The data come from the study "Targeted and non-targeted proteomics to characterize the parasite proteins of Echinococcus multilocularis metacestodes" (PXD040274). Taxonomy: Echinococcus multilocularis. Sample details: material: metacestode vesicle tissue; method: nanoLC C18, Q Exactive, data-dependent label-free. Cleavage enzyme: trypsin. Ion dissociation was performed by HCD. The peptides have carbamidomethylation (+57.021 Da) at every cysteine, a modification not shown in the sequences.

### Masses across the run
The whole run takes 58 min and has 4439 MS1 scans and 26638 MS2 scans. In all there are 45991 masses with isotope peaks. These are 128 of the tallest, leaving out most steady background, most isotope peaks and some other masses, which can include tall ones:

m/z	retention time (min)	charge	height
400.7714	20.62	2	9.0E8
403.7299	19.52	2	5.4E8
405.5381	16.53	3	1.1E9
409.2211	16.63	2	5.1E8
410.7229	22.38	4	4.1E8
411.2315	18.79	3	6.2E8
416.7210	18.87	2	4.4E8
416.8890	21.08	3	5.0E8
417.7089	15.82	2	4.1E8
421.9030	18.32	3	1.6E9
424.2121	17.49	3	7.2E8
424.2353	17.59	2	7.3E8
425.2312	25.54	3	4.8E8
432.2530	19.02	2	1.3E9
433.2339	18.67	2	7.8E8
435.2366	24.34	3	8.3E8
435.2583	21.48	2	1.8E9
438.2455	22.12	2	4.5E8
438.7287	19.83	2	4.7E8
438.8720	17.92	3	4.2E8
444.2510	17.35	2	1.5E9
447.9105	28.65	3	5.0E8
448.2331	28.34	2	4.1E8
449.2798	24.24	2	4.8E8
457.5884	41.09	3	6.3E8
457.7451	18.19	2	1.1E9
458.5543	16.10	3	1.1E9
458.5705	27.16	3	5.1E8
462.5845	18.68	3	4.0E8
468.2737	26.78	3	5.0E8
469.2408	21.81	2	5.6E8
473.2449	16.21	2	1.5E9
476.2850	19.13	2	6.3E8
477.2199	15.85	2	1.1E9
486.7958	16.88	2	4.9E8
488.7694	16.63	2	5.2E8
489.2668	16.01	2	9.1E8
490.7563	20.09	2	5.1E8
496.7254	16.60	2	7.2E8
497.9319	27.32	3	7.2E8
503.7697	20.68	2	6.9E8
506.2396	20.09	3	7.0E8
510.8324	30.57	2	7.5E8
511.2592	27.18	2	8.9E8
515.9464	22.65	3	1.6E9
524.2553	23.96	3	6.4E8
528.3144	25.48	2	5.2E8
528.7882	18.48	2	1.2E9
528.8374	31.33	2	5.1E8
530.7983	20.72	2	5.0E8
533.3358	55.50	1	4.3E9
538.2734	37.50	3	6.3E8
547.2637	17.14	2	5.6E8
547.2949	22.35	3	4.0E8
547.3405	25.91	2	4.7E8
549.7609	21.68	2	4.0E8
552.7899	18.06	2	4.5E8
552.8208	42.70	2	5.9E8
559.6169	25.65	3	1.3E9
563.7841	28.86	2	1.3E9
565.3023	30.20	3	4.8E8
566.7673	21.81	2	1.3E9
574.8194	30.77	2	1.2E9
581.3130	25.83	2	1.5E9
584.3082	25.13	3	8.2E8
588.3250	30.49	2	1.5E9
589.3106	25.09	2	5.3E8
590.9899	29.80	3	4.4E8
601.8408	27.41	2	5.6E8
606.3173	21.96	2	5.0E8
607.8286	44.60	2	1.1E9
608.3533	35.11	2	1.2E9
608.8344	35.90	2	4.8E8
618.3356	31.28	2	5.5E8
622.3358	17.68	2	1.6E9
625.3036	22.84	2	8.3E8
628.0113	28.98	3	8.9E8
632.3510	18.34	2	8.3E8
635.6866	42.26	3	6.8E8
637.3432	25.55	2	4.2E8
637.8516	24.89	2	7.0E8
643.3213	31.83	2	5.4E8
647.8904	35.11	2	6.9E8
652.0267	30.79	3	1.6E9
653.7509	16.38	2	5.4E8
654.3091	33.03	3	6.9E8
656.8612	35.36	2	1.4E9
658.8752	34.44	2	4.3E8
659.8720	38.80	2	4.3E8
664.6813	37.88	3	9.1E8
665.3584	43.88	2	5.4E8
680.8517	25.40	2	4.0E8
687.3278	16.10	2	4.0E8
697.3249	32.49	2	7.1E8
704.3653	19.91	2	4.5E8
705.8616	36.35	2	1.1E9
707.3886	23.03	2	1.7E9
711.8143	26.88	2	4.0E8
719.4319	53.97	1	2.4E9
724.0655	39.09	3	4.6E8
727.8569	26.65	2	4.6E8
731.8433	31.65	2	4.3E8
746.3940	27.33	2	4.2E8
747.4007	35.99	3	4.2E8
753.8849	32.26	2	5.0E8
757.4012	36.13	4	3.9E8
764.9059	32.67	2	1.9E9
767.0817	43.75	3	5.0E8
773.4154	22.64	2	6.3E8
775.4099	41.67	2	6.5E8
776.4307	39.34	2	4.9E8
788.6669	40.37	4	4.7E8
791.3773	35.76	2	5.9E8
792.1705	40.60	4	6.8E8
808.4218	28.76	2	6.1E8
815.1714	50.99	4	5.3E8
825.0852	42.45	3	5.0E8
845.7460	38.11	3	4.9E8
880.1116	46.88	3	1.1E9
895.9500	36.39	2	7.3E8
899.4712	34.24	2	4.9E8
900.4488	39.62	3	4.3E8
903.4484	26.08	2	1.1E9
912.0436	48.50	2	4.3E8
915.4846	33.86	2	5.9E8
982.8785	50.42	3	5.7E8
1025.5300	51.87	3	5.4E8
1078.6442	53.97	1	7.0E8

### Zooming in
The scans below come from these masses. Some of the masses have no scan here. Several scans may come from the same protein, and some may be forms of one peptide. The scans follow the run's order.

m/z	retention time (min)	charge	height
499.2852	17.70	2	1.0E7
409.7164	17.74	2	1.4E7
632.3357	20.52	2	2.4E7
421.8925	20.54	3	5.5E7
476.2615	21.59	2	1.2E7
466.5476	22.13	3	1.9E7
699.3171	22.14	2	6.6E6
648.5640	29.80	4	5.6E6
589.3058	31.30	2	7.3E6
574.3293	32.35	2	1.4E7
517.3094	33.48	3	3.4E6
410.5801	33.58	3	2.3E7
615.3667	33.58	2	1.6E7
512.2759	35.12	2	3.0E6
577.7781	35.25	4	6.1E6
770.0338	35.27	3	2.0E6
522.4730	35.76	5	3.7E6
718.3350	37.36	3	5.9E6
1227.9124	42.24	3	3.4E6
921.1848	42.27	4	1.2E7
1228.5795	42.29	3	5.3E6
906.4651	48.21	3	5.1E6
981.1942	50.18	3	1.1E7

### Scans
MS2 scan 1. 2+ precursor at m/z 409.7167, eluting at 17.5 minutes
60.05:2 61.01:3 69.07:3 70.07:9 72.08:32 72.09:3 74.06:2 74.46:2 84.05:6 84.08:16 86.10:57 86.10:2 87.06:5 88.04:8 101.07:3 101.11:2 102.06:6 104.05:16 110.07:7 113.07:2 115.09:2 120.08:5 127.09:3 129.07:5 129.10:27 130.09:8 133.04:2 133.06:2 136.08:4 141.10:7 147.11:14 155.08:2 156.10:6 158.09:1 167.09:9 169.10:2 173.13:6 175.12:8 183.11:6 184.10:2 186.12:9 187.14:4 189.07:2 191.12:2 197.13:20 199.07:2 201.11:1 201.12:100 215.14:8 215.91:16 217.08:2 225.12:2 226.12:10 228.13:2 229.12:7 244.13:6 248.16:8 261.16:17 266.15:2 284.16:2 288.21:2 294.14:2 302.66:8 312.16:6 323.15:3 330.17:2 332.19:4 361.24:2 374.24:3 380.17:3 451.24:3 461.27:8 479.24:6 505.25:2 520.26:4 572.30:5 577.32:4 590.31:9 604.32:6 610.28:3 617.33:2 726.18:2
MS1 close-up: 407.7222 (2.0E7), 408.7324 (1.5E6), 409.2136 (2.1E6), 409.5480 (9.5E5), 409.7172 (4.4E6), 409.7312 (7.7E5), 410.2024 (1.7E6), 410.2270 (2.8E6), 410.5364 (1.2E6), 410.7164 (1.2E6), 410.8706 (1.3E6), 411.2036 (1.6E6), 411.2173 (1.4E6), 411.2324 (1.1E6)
Peptide: DIESLNK [moderate]
Source protein: RNA helicase (EmuJ_000546900, A0A068Y0Y7), if the peptide is right
Annotated peaks:
60.05	immonium S
84.05	immonium E-H2O
84.08	immonium K-NH3
86.10	immonium L/I
87.06	immonium N
88.04	a1
101.11	immonium K
102.06	immonium E
129.10	y1-H2O
130.09	y1-NH3
147.11	y1
201.12	a2
229.12	b2
244.13	y2-NH3
261.16	y2
330.17	a3
374.24	y3
461.27	y4
572.30	y5-H2O
590.31	y5

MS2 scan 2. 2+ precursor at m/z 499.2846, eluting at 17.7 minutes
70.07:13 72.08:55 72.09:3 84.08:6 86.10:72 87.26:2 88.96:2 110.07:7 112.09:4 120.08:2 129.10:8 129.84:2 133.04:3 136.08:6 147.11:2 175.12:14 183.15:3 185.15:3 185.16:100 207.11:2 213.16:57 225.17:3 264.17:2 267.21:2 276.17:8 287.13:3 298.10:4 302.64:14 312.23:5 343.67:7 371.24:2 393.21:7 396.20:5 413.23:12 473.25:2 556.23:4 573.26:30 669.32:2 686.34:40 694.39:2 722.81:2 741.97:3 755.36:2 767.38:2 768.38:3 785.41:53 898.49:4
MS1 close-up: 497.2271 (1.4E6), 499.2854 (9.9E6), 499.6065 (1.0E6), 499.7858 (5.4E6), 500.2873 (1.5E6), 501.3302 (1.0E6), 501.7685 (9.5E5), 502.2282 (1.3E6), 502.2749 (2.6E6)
Peptide: VIVLCHTR [very strong]
Source protein: RNA helicase (EmuJ_000546900, A0A068Y0Y7)
Annotated peaks:
72.08	immonium V
86.10	immonium L/I
110.07	immonium H
112.09	immonium R-NH3
133.04	immonium C(cam)
175.12	y1
185.16	a2
213.16	b2
276.17	y2
287.13	y4 2+
298.10	int CH
312.23	b3
343.67	y5 2+
393.21	y6 2+
396.20	y3-NH3
413.23	y3
556.23	y4-NH3
573.26	y4
669.32	y5-NH3
686.34	y5
768.38	y6-NH3
785.41	y6
898.49	y7

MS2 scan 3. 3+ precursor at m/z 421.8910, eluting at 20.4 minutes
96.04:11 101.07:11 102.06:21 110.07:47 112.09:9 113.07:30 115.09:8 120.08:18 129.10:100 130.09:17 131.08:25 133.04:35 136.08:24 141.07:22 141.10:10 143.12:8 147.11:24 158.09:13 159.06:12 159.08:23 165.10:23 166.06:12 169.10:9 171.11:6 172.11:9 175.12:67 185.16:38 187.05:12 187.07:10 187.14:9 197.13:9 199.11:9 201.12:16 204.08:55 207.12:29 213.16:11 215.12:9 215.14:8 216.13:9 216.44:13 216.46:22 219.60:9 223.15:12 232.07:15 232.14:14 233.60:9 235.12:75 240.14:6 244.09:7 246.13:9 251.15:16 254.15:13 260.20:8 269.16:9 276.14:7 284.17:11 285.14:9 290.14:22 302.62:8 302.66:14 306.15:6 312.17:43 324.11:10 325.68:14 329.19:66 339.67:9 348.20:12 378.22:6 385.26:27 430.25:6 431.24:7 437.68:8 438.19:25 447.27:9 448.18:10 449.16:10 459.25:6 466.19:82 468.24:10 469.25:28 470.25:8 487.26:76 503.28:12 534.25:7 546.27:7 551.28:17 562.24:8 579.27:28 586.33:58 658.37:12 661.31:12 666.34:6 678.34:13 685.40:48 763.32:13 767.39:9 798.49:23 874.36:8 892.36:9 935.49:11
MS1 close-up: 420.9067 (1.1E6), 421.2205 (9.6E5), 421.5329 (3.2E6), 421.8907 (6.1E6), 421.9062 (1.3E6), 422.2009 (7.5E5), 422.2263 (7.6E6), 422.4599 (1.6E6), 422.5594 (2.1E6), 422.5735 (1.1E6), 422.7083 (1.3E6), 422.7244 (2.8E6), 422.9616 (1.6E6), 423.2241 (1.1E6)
Peptide: CAPHIVVGTPGR [very strong]
Source protein: RNA helicase (EmuJ_000546900, A0A068Y0Y7)
Annotated peaks:
110.07	immonium H
112.09	immonium R-NH3
131.08	int GT-CO
133.04	a1
141.07	int GT-H2O
141.10	int AP-CO
158.09	y1-NH3
159.08	int GT
165.10	y3 2+
169.10	int AP
171.11	int TP-CO
175.12	y1
185.16	int IV-CO
199.11	int TP
204.08	a2
207.12	int PH-CO
213.16	int IV
215.12	y2-NH3
223.15	int HI-CO
232.07	b2
232.14	y2
233.60	b4 2+
235.12	int PH
251.15	int HI
290.14	b5 2+
306.15	int APH
312.17	y3-NH3
329.19	y3
339.67	b6 2+
348.20	int PHI
430.25	y4
438.19	a4
447.27	int PHIV
448.18	b4-H2O
466.19	b4
468.24	b9 2+
469.25	y5-H2O
487.26	y5
551.28	a5
579.27	b5
586.33	y6
678.34	b6
685.40	y7
798.49	y8
935.49	b9

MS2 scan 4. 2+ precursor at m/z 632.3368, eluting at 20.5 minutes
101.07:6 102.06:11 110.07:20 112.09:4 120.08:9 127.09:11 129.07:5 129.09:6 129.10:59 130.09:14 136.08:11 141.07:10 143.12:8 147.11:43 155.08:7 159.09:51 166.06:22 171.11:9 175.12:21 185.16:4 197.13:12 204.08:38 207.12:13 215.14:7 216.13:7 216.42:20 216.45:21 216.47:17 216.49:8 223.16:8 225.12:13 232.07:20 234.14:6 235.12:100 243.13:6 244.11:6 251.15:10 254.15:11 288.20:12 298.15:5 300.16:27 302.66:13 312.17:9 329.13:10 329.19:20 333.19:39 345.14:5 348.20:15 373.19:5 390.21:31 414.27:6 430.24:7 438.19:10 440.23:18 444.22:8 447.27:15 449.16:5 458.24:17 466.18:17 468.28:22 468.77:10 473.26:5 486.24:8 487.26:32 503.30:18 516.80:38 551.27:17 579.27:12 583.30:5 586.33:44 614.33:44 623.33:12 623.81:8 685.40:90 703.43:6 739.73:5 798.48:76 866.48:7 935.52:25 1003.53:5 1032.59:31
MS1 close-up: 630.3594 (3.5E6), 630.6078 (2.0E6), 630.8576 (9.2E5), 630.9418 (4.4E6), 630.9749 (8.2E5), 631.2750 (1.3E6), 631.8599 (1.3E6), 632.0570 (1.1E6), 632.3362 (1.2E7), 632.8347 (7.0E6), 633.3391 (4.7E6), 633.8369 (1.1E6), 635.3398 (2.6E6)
The same neutral mass as scan 3, at another charge and at about the same time. The peaks in common include scan 3's b5, y1, y3, y4, y5, y6, y7 and y8.
Peptide: CAPHIVVGTPGR [very strong]
Source protein: RNA helicase (EmuJ_000546900, A0A068Y0Y7)
Annotated peaks:
110.07	immonium H
112.09	immonium R-NH3
175.12	y1
204.08	a2
232.07	b2
312.17	y3-NH3
329.13	b3
329.19	y3
348.20	int PHI
430.24	y4
438.19	a4
447.27	int PHIV
466.18	b4
468.28	y9 2+
487.26	y5
516.80	y10 2+
551.27	a5
579.27	b5
586.33	y6
623.33	precursor-H2O 2+
623.81	precursor-NH3 2+
685.40	y7
798.48	y8
935.52	y9
1032.59	y10

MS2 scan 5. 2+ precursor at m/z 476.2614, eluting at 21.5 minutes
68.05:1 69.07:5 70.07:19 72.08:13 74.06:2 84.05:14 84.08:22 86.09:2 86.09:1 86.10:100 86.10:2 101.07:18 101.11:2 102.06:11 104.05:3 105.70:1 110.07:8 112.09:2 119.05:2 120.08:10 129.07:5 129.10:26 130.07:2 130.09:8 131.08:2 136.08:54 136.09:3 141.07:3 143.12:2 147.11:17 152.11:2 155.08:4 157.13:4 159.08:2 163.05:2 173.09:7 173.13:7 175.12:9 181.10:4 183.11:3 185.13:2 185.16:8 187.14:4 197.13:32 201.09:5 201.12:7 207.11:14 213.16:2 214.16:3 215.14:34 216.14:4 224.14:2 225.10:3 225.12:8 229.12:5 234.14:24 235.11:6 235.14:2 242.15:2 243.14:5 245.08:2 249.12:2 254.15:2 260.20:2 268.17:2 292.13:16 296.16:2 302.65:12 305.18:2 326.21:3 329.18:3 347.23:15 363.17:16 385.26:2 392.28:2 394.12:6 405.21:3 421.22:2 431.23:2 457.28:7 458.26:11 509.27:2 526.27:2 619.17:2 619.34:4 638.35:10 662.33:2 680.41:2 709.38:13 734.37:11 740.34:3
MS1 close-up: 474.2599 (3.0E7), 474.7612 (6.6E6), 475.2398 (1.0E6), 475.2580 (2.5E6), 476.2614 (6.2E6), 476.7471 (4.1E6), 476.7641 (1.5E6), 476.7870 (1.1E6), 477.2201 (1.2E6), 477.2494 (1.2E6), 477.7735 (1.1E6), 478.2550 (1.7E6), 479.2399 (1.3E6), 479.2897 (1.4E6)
Peptide: ELAYQISK [very strong]
Source protein: RNA helicase (EmuJ_000546900, A0A068Y0Y7)
Annotated peaks:
84.05	immonium E-H2O
84.08	immonium K-NH3
86.10	immonium L/I
101.07	immonium Q
101.11	immonium K
102.06	a1
129.10	y1-H2O
130.09	y1-NH3
136.08	immonium Y
147.11	y1
157.13	int LA-CO
173.13	int IS-CO
183.11	int IS-H2O
185.13	int LA
201.12	int IS
207.11	int AY-CO
214.16	int QI-CO
215.14	a2
216.14	y2-H2O
225.12	b2-H2O
234.14	y2
235.11	int AY
242.15	int QI
243.14	b2
292.13	int YQ
296.16	b3-H2O
329.18	int QIS
347.23	y3
363.17	int AYQ
405.21	int YQI
457.28	y4-H2O
458.26	y4-NH3
638.35	y5
709.38	y6

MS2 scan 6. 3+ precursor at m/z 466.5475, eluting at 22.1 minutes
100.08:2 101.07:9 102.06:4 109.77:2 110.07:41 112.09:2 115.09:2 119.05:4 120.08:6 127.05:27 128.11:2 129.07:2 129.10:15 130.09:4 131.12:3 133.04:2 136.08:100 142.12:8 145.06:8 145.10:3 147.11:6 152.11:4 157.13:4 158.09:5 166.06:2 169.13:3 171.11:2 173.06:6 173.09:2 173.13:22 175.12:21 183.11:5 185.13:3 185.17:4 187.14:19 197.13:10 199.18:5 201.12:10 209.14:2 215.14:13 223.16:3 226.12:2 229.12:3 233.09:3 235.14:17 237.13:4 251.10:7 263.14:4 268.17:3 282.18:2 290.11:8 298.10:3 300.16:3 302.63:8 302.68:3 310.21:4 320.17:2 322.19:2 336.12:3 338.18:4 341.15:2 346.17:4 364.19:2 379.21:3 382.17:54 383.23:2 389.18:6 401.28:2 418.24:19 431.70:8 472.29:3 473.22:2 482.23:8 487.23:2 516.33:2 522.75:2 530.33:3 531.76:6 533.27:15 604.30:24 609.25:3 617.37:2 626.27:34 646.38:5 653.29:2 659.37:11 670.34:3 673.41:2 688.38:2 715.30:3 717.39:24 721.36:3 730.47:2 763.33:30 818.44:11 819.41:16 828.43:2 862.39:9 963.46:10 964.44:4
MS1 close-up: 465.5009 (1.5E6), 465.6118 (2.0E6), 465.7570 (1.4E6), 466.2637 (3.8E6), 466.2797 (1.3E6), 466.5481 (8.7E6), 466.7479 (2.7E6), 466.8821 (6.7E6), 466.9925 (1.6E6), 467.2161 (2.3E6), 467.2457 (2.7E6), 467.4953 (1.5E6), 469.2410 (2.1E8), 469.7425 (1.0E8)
Peptide: GDYVTVHCSGFR [very strong]
Source protein: RNA helicase (EmuJ_000546900, A0A068Y0Y7)
Annotated peaks:
110.07	immonium H
112.09	immonium R-NH3
120.08	immonium F
133.04	immonium C(cam)
136.08	immonium Y
145.06	a2
158.09	y1-NH3
173.06	b2
173.13	int VT-CO
175.12	y1
183.11	int VT-H2O
201.12	int VT
209.14	int VH-CO
235.14	int YV-CO
237.13	int VH
263.14	int YV
298.10	int HC
322.19	y2
336.12	b3
338.18	int TVH
346.17	int YVT-H2O
364.19	int YVT
379.21	y3
382.17	y6 2+
431.70	y7 2+
473.22	y8-H2O 2+
482.23	y8 2+
522.75	y9-H2O 2+
531.76	y9 2+
609.25	y5-NH3
626.27	y5
763.33	y6
862.39	y7
963.46	y8

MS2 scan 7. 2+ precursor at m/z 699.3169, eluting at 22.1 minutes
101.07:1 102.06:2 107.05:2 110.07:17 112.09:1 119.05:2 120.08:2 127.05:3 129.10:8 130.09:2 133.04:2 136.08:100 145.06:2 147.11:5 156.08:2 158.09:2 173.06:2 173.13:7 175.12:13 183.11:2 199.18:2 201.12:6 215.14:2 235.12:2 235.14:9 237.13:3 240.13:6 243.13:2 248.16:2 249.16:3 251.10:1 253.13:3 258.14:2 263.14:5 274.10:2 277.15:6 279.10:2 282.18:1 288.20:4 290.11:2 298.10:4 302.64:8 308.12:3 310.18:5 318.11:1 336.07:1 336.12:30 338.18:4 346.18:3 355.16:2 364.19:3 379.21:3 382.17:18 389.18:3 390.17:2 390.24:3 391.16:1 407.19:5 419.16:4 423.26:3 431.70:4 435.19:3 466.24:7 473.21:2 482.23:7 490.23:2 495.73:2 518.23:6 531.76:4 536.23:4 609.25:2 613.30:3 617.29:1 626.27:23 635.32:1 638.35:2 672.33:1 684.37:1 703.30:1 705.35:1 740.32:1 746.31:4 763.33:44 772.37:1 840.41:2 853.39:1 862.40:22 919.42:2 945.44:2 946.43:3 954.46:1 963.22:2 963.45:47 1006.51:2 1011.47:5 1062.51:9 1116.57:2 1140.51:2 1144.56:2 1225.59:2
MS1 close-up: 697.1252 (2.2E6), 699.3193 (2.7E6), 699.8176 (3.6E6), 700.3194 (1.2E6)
Same neutral mass as scan 6, in a different charge state and at about the same time. Shared peaks include that scan's y5, y6, y6 2+, y7, y7 2+, y8, y8 2+ and y9 2+.
Peptide: GDYVTVHCSGFR [very strong]
Source protein: RNA helicase (EmuJ_000546900, A0A068Y0Y7)
Annotated peaks:
110.07	immonium H
112.09	immonium R-NH3
120.08	immonium F
133.04	immonium C(cam)
136.08	immonium Y
145.06	a2
158.09	y1-NH3
173.06	b2
173.13	int VT-CO
175.12	y1
183.11	int VT-H2O
201.12	int VT
235.14	int YV-CO
237.13	int VH
251.10	int DY-CO
263.14	int YV
279.10	int DY
298.10	int HC
308.12	a3
318.11	b3-H2O
336.12	b3
338.18	int TVH
346.18	int YVT-H2O
364.19	int YVT
379.21	y3
382.17	y6 2+
407.19	a4
431.70	y7 2+
435.19	b4
466.24	y4
482.23	y8 2+
518.23	b5-H2O
531.76	y9 2+
536.23	b5
609.25	y5-NH3
613.30	y10 2+
617.29	b6-H2O
626.27	y5
746.31	y6-NH3
763.33	y6
772.37	b7
862.40	y7
945.44	y8-H2O
946.43	y8-NH3
963.45	y8
1062.51	y9

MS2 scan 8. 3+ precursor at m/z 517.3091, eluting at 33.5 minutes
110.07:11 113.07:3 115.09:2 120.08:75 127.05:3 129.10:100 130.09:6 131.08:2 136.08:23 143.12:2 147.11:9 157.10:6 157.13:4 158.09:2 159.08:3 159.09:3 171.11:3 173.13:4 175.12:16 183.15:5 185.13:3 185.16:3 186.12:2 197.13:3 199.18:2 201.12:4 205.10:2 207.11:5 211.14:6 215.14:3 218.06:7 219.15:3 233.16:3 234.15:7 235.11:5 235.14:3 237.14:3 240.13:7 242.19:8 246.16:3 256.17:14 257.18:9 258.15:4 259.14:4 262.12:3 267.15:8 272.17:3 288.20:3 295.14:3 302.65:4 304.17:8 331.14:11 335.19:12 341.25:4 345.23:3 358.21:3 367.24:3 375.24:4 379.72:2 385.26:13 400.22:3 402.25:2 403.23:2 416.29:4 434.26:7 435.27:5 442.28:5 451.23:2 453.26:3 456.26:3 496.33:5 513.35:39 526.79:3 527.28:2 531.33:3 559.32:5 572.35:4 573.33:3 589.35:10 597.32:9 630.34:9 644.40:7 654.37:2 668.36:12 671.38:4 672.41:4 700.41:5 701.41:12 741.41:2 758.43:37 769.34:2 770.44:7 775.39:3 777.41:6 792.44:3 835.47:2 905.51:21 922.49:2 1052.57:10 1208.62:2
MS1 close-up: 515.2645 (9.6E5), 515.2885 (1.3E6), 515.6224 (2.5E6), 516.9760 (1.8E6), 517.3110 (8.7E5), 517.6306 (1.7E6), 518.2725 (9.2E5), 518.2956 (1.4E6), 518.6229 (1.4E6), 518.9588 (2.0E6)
Peptide: IKVGVFFGGMPLRK as its M+1 isotope [very strong]
Source protein: RNA helicase (EmuJ_000546900, A0A068Y0Y7)
Annotated peaks:
120.08	immonium F
129.10	y1-H2O
130.09	y1-NH3
147.11	y1
242.19	b2
256.17	int VGV
257.18	y4 2+
262.12	int FGG
304.17	int GVF
341.25	b3
367.24	int PLR
379.72	y7 2+
403.23	int VGVF
416.29	y3
451.23	int GVFF
453.26	y8 2+
496.33	y4-NH3
513.35	y4
526.79	y9 2+
654.37	y12 2+
701.41	y6
741.41	y7-NH3
758.43	y7
905.51	y8
1052.57	y9

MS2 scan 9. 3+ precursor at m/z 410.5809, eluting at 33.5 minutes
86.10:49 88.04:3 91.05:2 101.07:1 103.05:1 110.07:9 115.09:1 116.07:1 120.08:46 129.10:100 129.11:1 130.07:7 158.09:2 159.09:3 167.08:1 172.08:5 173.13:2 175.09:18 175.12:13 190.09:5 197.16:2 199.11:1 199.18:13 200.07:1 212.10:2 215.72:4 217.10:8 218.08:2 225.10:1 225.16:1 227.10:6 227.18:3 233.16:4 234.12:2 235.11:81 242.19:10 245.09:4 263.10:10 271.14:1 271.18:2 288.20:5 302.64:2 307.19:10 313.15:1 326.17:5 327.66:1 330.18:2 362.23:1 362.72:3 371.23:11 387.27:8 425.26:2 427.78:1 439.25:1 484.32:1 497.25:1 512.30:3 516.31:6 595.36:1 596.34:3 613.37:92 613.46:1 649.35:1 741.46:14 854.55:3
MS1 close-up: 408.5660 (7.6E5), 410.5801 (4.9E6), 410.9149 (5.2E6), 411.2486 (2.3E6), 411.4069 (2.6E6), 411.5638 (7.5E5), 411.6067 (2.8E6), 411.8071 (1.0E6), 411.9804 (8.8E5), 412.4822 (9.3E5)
Peptide: DFILKPEVLR [very strong]
Source protein: RNA helicase (EmuJ_000546900, A0A068Y0Y7)
Annotated peaks:
86.10	immonium L/I
88.04	a1
120.08	immonium F
158.09	y1-NH3
175.12	y1
199.11	int PE-CO
199.18	int IL-CO
227.10	int PE
227.18	int IL
235.11	a2
242.19	int LK
245.09	b2-H2O
263.10	b2
271.18	y2-NH3
288.20	y2
307.19	y5 2+
326.17	int PEV
362.23	y6-H2O 2+
362.72	y6-NH3 2+
371.23	y6 2+
387.27	y3
427.78	y7 2+
439.25	int PEVL
484.32	y8 2+
516.31	y4
595.36	y5-H2O
596.34	y5-NH3
613.37	y5
741.46	y6
854.55	y7

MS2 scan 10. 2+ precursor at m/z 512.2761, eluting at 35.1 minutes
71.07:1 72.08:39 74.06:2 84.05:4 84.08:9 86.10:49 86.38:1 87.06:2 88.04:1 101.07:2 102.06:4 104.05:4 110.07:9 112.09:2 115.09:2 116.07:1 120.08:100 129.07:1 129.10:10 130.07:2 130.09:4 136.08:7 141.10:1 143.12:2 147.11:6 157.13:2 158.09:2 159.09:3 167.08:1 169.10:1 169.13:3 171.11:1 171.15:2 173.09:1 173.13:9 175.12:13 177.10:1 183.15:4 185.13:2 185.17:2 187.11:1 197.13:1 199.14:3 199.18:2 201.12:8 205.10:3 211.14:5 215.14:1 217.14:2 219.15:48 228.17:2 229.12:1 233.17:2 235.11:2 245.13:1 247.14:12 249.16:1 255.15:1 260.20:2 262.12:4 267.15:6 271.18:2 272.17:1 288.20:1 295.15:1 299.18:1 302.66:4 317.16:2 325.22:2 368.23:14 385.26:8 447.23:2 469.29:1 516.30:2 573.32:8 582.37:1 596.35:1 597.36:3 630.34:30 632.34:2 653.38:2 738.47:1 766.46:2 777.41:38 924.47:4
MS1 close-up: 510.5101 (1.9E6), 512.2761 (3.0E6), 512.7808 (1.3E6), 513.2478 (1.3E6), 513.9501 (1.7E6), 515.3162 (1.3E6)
Peptide: VFFGGMPLR [very strong]
Source protein: RNA helicase (EmuJ_000546900, A0A068Y0Y7)
Annotated peaks:
72.08	immonium V
86.10	immonium L/I
104.05	immonium M
112.09	immonium R-NH3
120.08	immonium F
158.09	y1-NH3
175.12	y1
177.10	int FG-CO
183.15	int PL-CO
205.10	int FG
211.14	int PL
219.15	a2
247.14	b2
262.12	int FGG
267.15	int FF-CO
271.18	y2-NH3
288.20	y2
295.15	int FF
368.23	y3-NH3
385.26	y3
516.30	y4
573.32	y5
630.34	y6
777.41	y7
924.47	y8

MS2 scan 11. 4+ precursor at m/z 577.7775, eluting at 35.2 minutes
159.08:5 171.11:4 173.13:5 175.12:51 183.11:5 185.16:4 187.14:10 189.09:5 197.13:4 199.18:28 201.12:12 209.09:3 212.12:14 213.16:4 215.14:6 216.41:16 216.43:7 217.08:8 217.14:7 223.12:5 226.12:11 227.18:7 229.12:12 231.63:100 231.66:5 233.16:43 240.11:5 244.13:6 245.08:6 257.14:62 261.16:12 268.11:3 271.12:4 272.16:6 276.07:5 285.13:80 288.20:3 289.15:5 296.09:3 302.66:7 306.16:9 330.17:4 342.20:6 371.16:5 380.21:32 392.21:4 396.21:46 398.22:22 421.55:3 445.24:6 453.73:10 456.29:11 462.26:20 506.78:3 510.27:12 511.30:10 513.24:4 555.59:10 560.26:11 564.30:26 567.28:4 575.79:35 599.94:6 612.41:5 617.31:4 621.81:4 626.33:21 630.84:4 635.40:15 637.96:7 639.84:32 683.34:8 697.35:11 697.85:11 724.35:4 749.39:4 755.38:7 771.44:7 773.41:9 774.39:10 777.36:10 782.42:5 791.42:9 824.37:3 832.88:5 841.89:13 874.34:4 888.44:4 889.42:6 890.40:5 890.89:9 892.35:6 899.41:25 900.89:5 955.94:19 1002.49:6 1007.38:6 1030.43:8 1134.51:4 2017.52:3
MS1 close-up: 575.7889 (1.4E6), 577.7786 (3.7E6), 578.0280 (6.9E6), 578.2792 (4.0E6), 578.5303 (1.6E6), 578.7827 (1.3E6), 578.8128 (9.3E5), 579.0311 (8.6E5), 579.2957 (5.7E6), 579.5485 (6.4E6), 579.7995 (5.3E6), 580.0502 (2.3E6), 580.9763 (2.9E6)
Peptide: HFIIDECDKMLDTLDMRR [very strong]
Source protein: RNA helicase (EmuJ_000546900, A0A068Y0Y7)
Annotated peaks:
175.12	y1
187.14	int TL-CO
189.09	int DT-CO
197.13	int TL-H2O
199.18	int II-CO
201.12	int ID-CO
215.14	int TL
217.08	int DT
223.12	y3-NH3 2+
227.18	int II
229.12	int ID
231.63	y3 2+
233.16	int FI-CO
244.13	int DK
245.08	int DE
257.14	a2
261.16	int FI
276.07	int CD
285.13	b2
289.15	y4 2+
330.17	int LDT
342.20	int IID
380.21	b3-H2O
396.21	y6 2+
398.22	b3
445.24	y3-NH3
453.73	y7 2+
462.26	y3
510.27	y8 2+
511.30	b4
560.26	y4-NH3
567.28	y9-NH3 2+
575.79	y9 2+
599.94	y14 3+
626.33	b5
630.84	y10-H2O 2+
639.84	y10 2+
697.35	y11 2+
697.85	y11 2+ iso1
724.35	y17 3+
755.38	b6
773.41	y6-H2O
774.39	y6-NH3
777.36	y12 2+
791.42	y6
832.88	y13-H2O 2+
841.89	y13 2+
888.44	y7-H2O
889.42	y7-NH3
890.40	y14-H2O 2+
890.89	y14-NH3 2+
899.41	y14 2+
955.94	y15 2+
1030.43	b8

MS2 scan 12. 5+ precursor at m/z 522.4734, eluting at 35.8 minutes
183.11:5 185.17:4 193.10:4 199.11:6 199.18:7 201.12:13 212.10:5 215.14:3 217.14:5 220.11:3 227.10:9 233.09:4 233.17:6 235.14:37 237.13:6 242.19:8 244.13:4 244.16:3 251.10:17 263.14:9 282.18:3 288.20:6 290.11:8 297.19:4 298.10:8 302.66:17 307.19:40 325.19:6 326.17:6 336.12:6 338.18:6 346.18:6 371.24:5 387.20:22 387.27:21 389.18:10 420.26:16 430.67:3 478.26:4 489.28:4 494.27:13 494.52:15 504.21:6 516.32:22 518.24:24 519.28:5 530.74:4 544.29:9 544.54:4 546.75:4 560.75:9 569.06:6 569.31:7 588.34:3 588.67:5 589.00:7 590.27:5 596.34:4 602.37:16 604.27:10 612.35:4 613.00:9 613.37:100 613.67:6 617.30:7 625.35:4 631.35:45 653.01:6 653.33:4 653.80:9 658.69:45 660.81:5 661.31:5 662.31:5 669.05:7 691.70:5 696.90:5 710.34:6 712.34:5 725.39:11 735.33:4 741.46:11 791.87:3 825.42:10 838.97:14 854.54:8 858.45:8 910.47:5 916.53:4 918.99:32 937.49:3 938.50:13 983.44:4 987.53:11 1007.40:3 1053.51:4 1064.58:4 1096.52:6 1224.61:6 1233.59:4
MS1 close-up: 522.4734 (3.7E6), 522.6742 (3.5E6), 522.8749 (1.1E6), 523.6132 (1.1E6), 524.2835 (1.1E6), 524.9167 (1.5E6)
Compared with scan 9, the neutral mass is about 1378.61 Da heavier. Recurring here: scan 9's y2, y3, y4, y5, y5 2+, y6, y6 2+ and y7.
Peptide: GDYVTVHCSGFRDFILKPEVLR [very strong]
Source protein: RNA helicase (EmuJ_000546900, A0A068Y0Y7)
Annotated peaks:
288.20	y2
307.19	y5 2+
326.17	int PEV
336.12	b3
338.18	int TVH
371.24	y6 2+
387.27	y3
516.32	y4
596.34	y5-NH3
613.00	y15 3+
613.37	y5
617.30	b6-H2O
658.69	y16 3+
691.70	y17 3+
725.39	y18 3+
741.46	y6
838.97	y14 2+
854.54	y7
918.99	y15 2+
987.53	y16 2+

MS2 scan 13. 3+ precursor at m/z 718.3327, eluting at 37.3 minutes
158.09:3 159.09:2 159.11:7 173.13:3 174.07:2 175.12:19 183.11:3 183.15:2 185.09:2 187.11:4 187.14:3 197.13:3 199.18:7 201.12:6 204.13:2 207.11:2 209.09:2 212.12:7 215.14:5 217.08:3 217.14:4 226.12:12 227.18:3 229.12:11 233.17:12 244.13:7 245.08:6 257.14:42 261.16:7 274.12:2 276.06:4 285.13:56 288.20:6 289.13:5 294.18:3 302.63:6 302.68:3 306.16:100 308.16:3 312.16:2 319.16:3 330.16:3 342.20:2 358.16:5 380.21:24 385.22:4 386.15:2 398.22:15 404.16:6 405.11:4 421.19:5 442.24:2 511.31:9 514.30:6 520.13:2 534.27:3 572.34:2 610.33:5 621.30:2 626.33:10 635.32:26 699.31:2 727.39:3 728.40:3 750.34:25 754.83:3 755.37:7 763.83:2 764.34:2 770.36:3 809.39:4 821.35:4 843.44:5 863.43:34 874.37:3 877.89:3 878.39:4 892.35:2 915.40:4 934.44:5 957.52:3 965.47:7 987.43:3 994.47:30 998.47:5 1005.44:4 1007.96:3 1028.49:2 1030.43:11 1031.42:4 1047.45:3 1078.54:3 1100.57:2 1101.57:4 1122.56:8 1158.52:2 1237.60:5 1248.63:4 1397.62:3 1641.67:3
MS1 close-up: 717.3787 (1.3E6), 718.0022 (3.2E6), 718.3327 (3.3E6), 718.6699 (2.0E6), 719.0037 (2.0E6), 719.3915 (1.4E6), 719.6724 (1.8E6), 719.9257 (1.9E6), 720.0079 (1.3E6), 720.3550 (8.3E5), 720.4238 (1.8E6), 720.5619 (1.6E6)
Peptide: HFIIDECDKMLDTLDMR as its M+1 isotope [very strong]
Source protein: RNA helicase (EmuJ_000546900, A0A068Y0Y7)
Annotated peaks:
158.09	y1-NH3
175.12	y1
187.14	int TL-CO
197.13	int TL-H2O
199.18	int II-CO
201.12	int ID-CO
215.14	int TL
217.08	int DT
227.18	int II
229.12	int ID
233.17	int FI-CO
244.13	int DK
245.08	int DE
257.14	a2
261.16	int FI
276.06	int CD
285.13	b2
289.13	y2-NH3
306.16	y2
312.16	int LDT-H2O
330.16	int LDT
342.20	int IID
358.16	int IDE
380.21	b3-H2O
398.22	b3
404.16	y3-NH3
405.11	int DEC
421.19	y3
511.31	b4
520.13	int DECD
534.27	y4
626.33	b5
635.32	y5
699.31	y11 2+
750.34	y6
754.83	y12-H2O 2+
755.37	b6
763.83	y12 2+
764.34	y12 2+ iso1
821.35	y13 2+
863.43	y7
877.89	y14 2+
878.39	y14 2+ iso1
915.40	b7
934.44	y15 2+
994.47	y8
1007.96	y16 2+
1030.43	b8
1122.56	y9
1158.52	b9
1237.60	y10
1397.62	y11

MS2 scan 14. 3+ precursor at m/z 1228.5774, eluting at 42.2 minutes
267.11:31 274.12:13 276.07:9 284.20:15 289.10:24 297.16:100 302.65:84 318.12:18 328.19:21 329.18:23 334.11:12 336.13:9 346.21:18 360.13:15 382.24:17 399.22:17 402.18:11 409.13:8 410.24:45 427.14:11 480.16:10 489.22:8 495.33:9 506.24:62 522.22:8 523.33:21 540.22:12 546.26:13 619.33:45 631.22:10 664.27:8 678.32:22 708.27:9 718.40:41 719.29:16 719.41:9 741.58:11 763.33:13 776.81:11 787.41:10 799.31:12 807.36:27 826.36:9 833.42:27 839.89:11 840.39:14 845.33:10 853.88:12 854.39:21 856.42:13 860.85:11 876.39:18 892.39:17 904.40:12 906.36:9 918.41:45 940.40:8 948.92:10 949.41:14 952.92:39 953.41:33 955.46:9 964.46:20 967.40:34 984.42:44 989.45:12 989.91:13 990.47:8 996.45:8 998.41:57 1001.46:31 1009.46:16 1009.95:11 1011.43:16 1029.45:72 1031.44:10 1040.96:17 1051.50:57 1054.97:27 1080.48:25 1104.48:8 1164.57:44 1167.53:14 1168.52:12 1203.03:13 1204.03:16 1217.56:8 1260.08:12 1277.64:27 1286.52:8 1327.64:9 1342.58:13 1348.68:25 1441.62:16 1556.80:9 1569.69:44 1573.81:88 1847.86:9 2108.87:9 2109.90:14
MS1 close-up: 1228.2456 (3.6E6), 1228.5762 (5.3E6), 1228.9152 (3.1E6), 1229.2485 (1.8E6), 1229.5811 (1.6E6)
Peptide: AIVDCGFEHPSEVQHECIPQAILSMDVLCQAK as its M+2 isotope [very strong]
Source protein: RNA helicase (EmuJ_000546900, A0A068Y0Y7)
Annotated peaks:
267.11	int EH
274.12	int CI
276.07	int DC
284.20	b3
289.10	int CQ
297.16	int PQA
329.18	y3-NH3
334.11	int SMD
346.21	y3
360.13	int CQA
399.22	b4
402.18	int LCQ
409.13	int HEC-H2O
410.24	int IPQA
427.14	int HEC
480.16	int DCGF
489.22	y4-NH3
506.24	y4
523.33	int PQAIL
540.22	int HECI
619.33	y5
678.32	int PSEVQH
718.40	y6
763.33	b7
787.41	y14 2+
833.42	y7
853.88	b15 2+
854.39	b15 2+ iso1
892.39	b8
918.41	b16 2+
964.46	y8
989.91	b17-NH3 2+
998.41	b17 2+
1001.46	a9
1011.43	b9-H2O
1029.45	b9
1051.50	y9
1054.97	b18 2+
1164.57	y10
1167.53	b20 2+
1203.03	b21 2+
1277.64	y11
1342.58	b12
1348.68	y12
1441.62	b13
1556.80	y14-NH3
1569.69	b14
1573.81	y14

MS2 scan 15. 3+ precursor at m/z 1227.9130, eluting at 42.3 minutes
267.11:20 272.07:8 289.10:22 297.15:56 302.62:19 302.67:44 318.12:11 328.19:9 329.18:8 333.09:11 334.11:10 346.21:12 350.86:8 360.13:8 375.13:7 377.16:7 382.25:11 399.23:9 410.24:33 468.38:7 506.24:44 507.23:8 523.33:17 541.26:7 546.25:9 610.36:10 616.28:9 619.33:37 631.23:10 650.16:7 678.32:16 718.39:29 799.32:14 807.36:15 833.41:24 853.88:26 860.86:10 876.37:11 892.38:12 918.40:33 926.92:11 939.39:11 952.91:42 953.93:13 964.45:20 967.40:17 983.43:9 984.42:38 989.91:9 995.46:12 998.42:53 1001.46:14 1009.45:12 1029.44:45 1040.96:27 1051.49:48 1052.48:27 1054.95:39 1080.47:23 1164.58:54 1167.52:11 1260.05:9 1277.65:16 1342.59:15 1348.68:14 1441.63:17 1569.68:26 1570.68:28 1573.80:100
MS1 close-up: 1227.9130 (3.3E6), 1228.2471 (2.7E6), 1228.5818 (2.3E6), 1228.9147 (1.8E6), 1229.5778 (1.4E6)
Peptide: AIVDCGFEHPSEVQHECIPQAILSMDVLCQAK [very strong]
Source protein: RNA helicase (EmuJ_000546900, A0A068Y0Y7)
Annotated peaks:
267.11	int EH
289.10	int CQ
297.15	int PQA
328.19	y3-H2O
329.18	y3-NH3
333.09	int DCG
334.11	int SMD
346.21	y3
360.13	int CQA
375.13	int VDC
399.23	b4
410.24	int IPQA
506.24	y4
523.33	int PQAIL
541.26	int PSEVQ
616.28	b6
619.33	y5
678.32	int PSEVQH
718.39	y6
833.41	y7
853.88	b15 2+
892.38	b8
918.40	b16 2+
964.45	y8
989.91	b17-NH3 2+
998.42	b17 2+
1029.44	b9
1051.49	y9
1054.95	b18 2+
1164.58	y10
1167.52	b20 2+
1277.65	y11
1342.59	b12
1348.68	y12
1441.63	b13
1569.68	b14
1570.68	b14 iso1
1573.80	y14

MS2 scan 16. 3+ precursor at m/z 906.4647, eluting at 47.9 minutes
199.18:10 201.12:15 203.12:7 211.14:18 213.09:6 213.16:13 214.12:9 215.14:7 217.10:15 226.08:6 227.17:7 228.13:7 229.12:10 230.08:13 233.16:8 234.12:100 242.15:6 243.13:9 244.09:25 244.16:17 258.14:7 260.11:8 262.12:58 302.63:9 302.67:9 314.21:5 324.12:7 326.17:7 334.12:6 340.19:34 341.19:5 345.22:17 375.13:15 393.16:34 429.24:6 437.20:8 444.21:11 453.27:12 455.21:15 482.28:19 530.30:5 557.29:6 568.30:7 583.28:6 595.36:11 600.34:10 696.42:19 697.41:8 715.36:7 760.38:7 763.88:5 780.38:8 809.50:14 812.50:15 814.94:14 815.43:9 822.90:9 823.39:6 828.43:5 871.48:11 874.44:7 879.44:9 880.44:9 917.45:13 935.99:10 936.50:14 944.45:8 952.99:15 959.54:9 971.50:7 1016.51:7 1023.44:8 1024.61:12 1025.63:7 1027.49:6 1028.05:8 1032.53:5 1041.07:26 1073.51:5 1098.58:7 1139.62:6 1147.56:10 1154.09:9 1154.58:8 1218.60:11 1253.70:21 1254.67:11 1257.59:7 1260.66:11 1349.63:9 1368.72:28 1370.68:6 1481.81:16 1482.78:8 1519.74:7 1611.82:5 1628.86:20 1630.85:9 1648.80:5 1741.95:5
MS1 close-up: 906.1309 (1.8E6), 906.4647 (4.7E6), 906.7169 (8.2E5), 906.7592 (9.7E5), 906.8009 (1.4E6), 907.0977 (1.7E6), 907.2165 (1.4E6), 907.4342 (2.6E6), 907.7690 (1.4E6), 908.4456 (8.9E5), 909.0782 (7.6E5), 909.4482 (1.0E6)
Peptide: NFMQDPLEIFIDNDSKLTLHGLR as its M+1 isotope [very strong]
Source protein: RNA helicase (EmuJ_000546900, A0A068Y0Y7)
Annotated peaks:
234.12	a2
262.12	b2
326.17	int DPL
340.19	int PLE
345.22	y3
375.13	int MQD
393.16	b3
453.27	int PLEI
455.21	int DPLE
482.28	y4
595.36	y5
600.34	int PLEIF
696.42	y6
809.50	y7
814.94	y14 2+
871.48	y15 2+
935.99	y16 2+
1024.61	y9
1041.07	y18 2+
1098.58	y19 2+
1154.09	y20-NH3 2+
1253.70	y11
1368.72	y12
1481.81	y13
1611.82	y14-NH3
1628.86	y14
1741.95	y15

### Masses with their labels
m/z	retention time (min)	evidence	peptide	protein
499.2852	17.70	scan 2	VIVLCHTR	RNA helicase (A0A068Y0Y7)
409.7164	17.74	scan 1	DIESLNK (uncertain)	RNA helicase (A0A068Y0Y7), if the peptide is right
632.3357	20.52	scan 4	CAPHIVVGTPGR	RNA helicase (A0A068Y0Y7)
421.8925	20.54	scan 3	CAPHIVVGTPGR	RNA helicase (A0A068Y0Y7)
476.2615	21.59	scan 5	ELAYQISK	RNA helicase (A0A068Y0Y7)
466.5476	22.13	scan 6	GDYVTVHCSGFR	RNA helicase (A0A068Y0Y7)
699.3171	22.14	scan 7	GDYVTVHCSGFR	RNA helicase (A0A068Y0Y7)
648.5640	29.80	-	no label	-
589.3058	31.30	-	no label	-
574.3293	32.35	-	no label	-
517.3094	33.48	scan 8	IKVGVFFGGMPLRK as its M+1 isotope	RNA helicase (A0A068Y0Y7)
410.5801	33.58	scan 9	DFILKPEVLR	RNA helicase (A0A068Y0Y7)
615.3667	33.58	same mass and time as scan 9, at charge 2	DFILKPEVLR	RNA helicase (A0A068Y0Y7)
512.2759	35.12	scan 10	VFFGGMPLR	RNA helicase (A0A068Y0Y7)
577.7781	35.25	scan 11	HFIIDECDKMLDTLDMRR	RNA helicase (A0A068Y0Y7)
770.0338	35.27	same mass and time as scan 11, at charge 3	HFIIDECDKMLDTLDMRR	RNA helicase (A0A068Y0Y7)
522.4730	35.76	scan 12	GDYVTVHCSGFRDFILKPEVLR	RNA helicase (A0A068Y0Y7)
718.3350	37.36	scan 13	HFIIDECDKMLDTLDMR as its M+1 isotope	RNA helicase (A0A068Y0Y7)
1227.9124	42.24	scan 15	AIVDCGFEHPSEVQHECIPQAILSMDVLCQAK	RNA helicase (A0A068Y0Y7)
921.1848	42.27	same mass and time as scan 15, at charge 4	AIVDCGFEHPSEVQHECIPQAILSMDVLCQAK	RNA helicase (A0A068Y0Y7)
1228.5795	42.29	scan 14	AIVDCGFEHPSEVQHECIPQAILSMDVLCQAK as its M+2 isotope	RNA helicase (A0A068Y0Y7)
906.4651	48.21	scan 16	NFMQDPLEIFIDNDSKLTLHGLR as its M+1 isotope	RNA helicase (A0A068Y0Y7)
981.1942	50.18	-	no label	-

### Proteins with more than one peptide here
- Scans 2, 3, 4, 5, 6, 7, 8, 9, 10, 11, 12, 13, 14, 15 and 16: 12 peptides of RNA helicase (EmuJ_000546900, A0A068Y0Y7). These scans cover residues 35-88, 115-130, 142-155, 163-174, 191-208 and 240-262 of its 426 residues. Scan 1 may belong here too.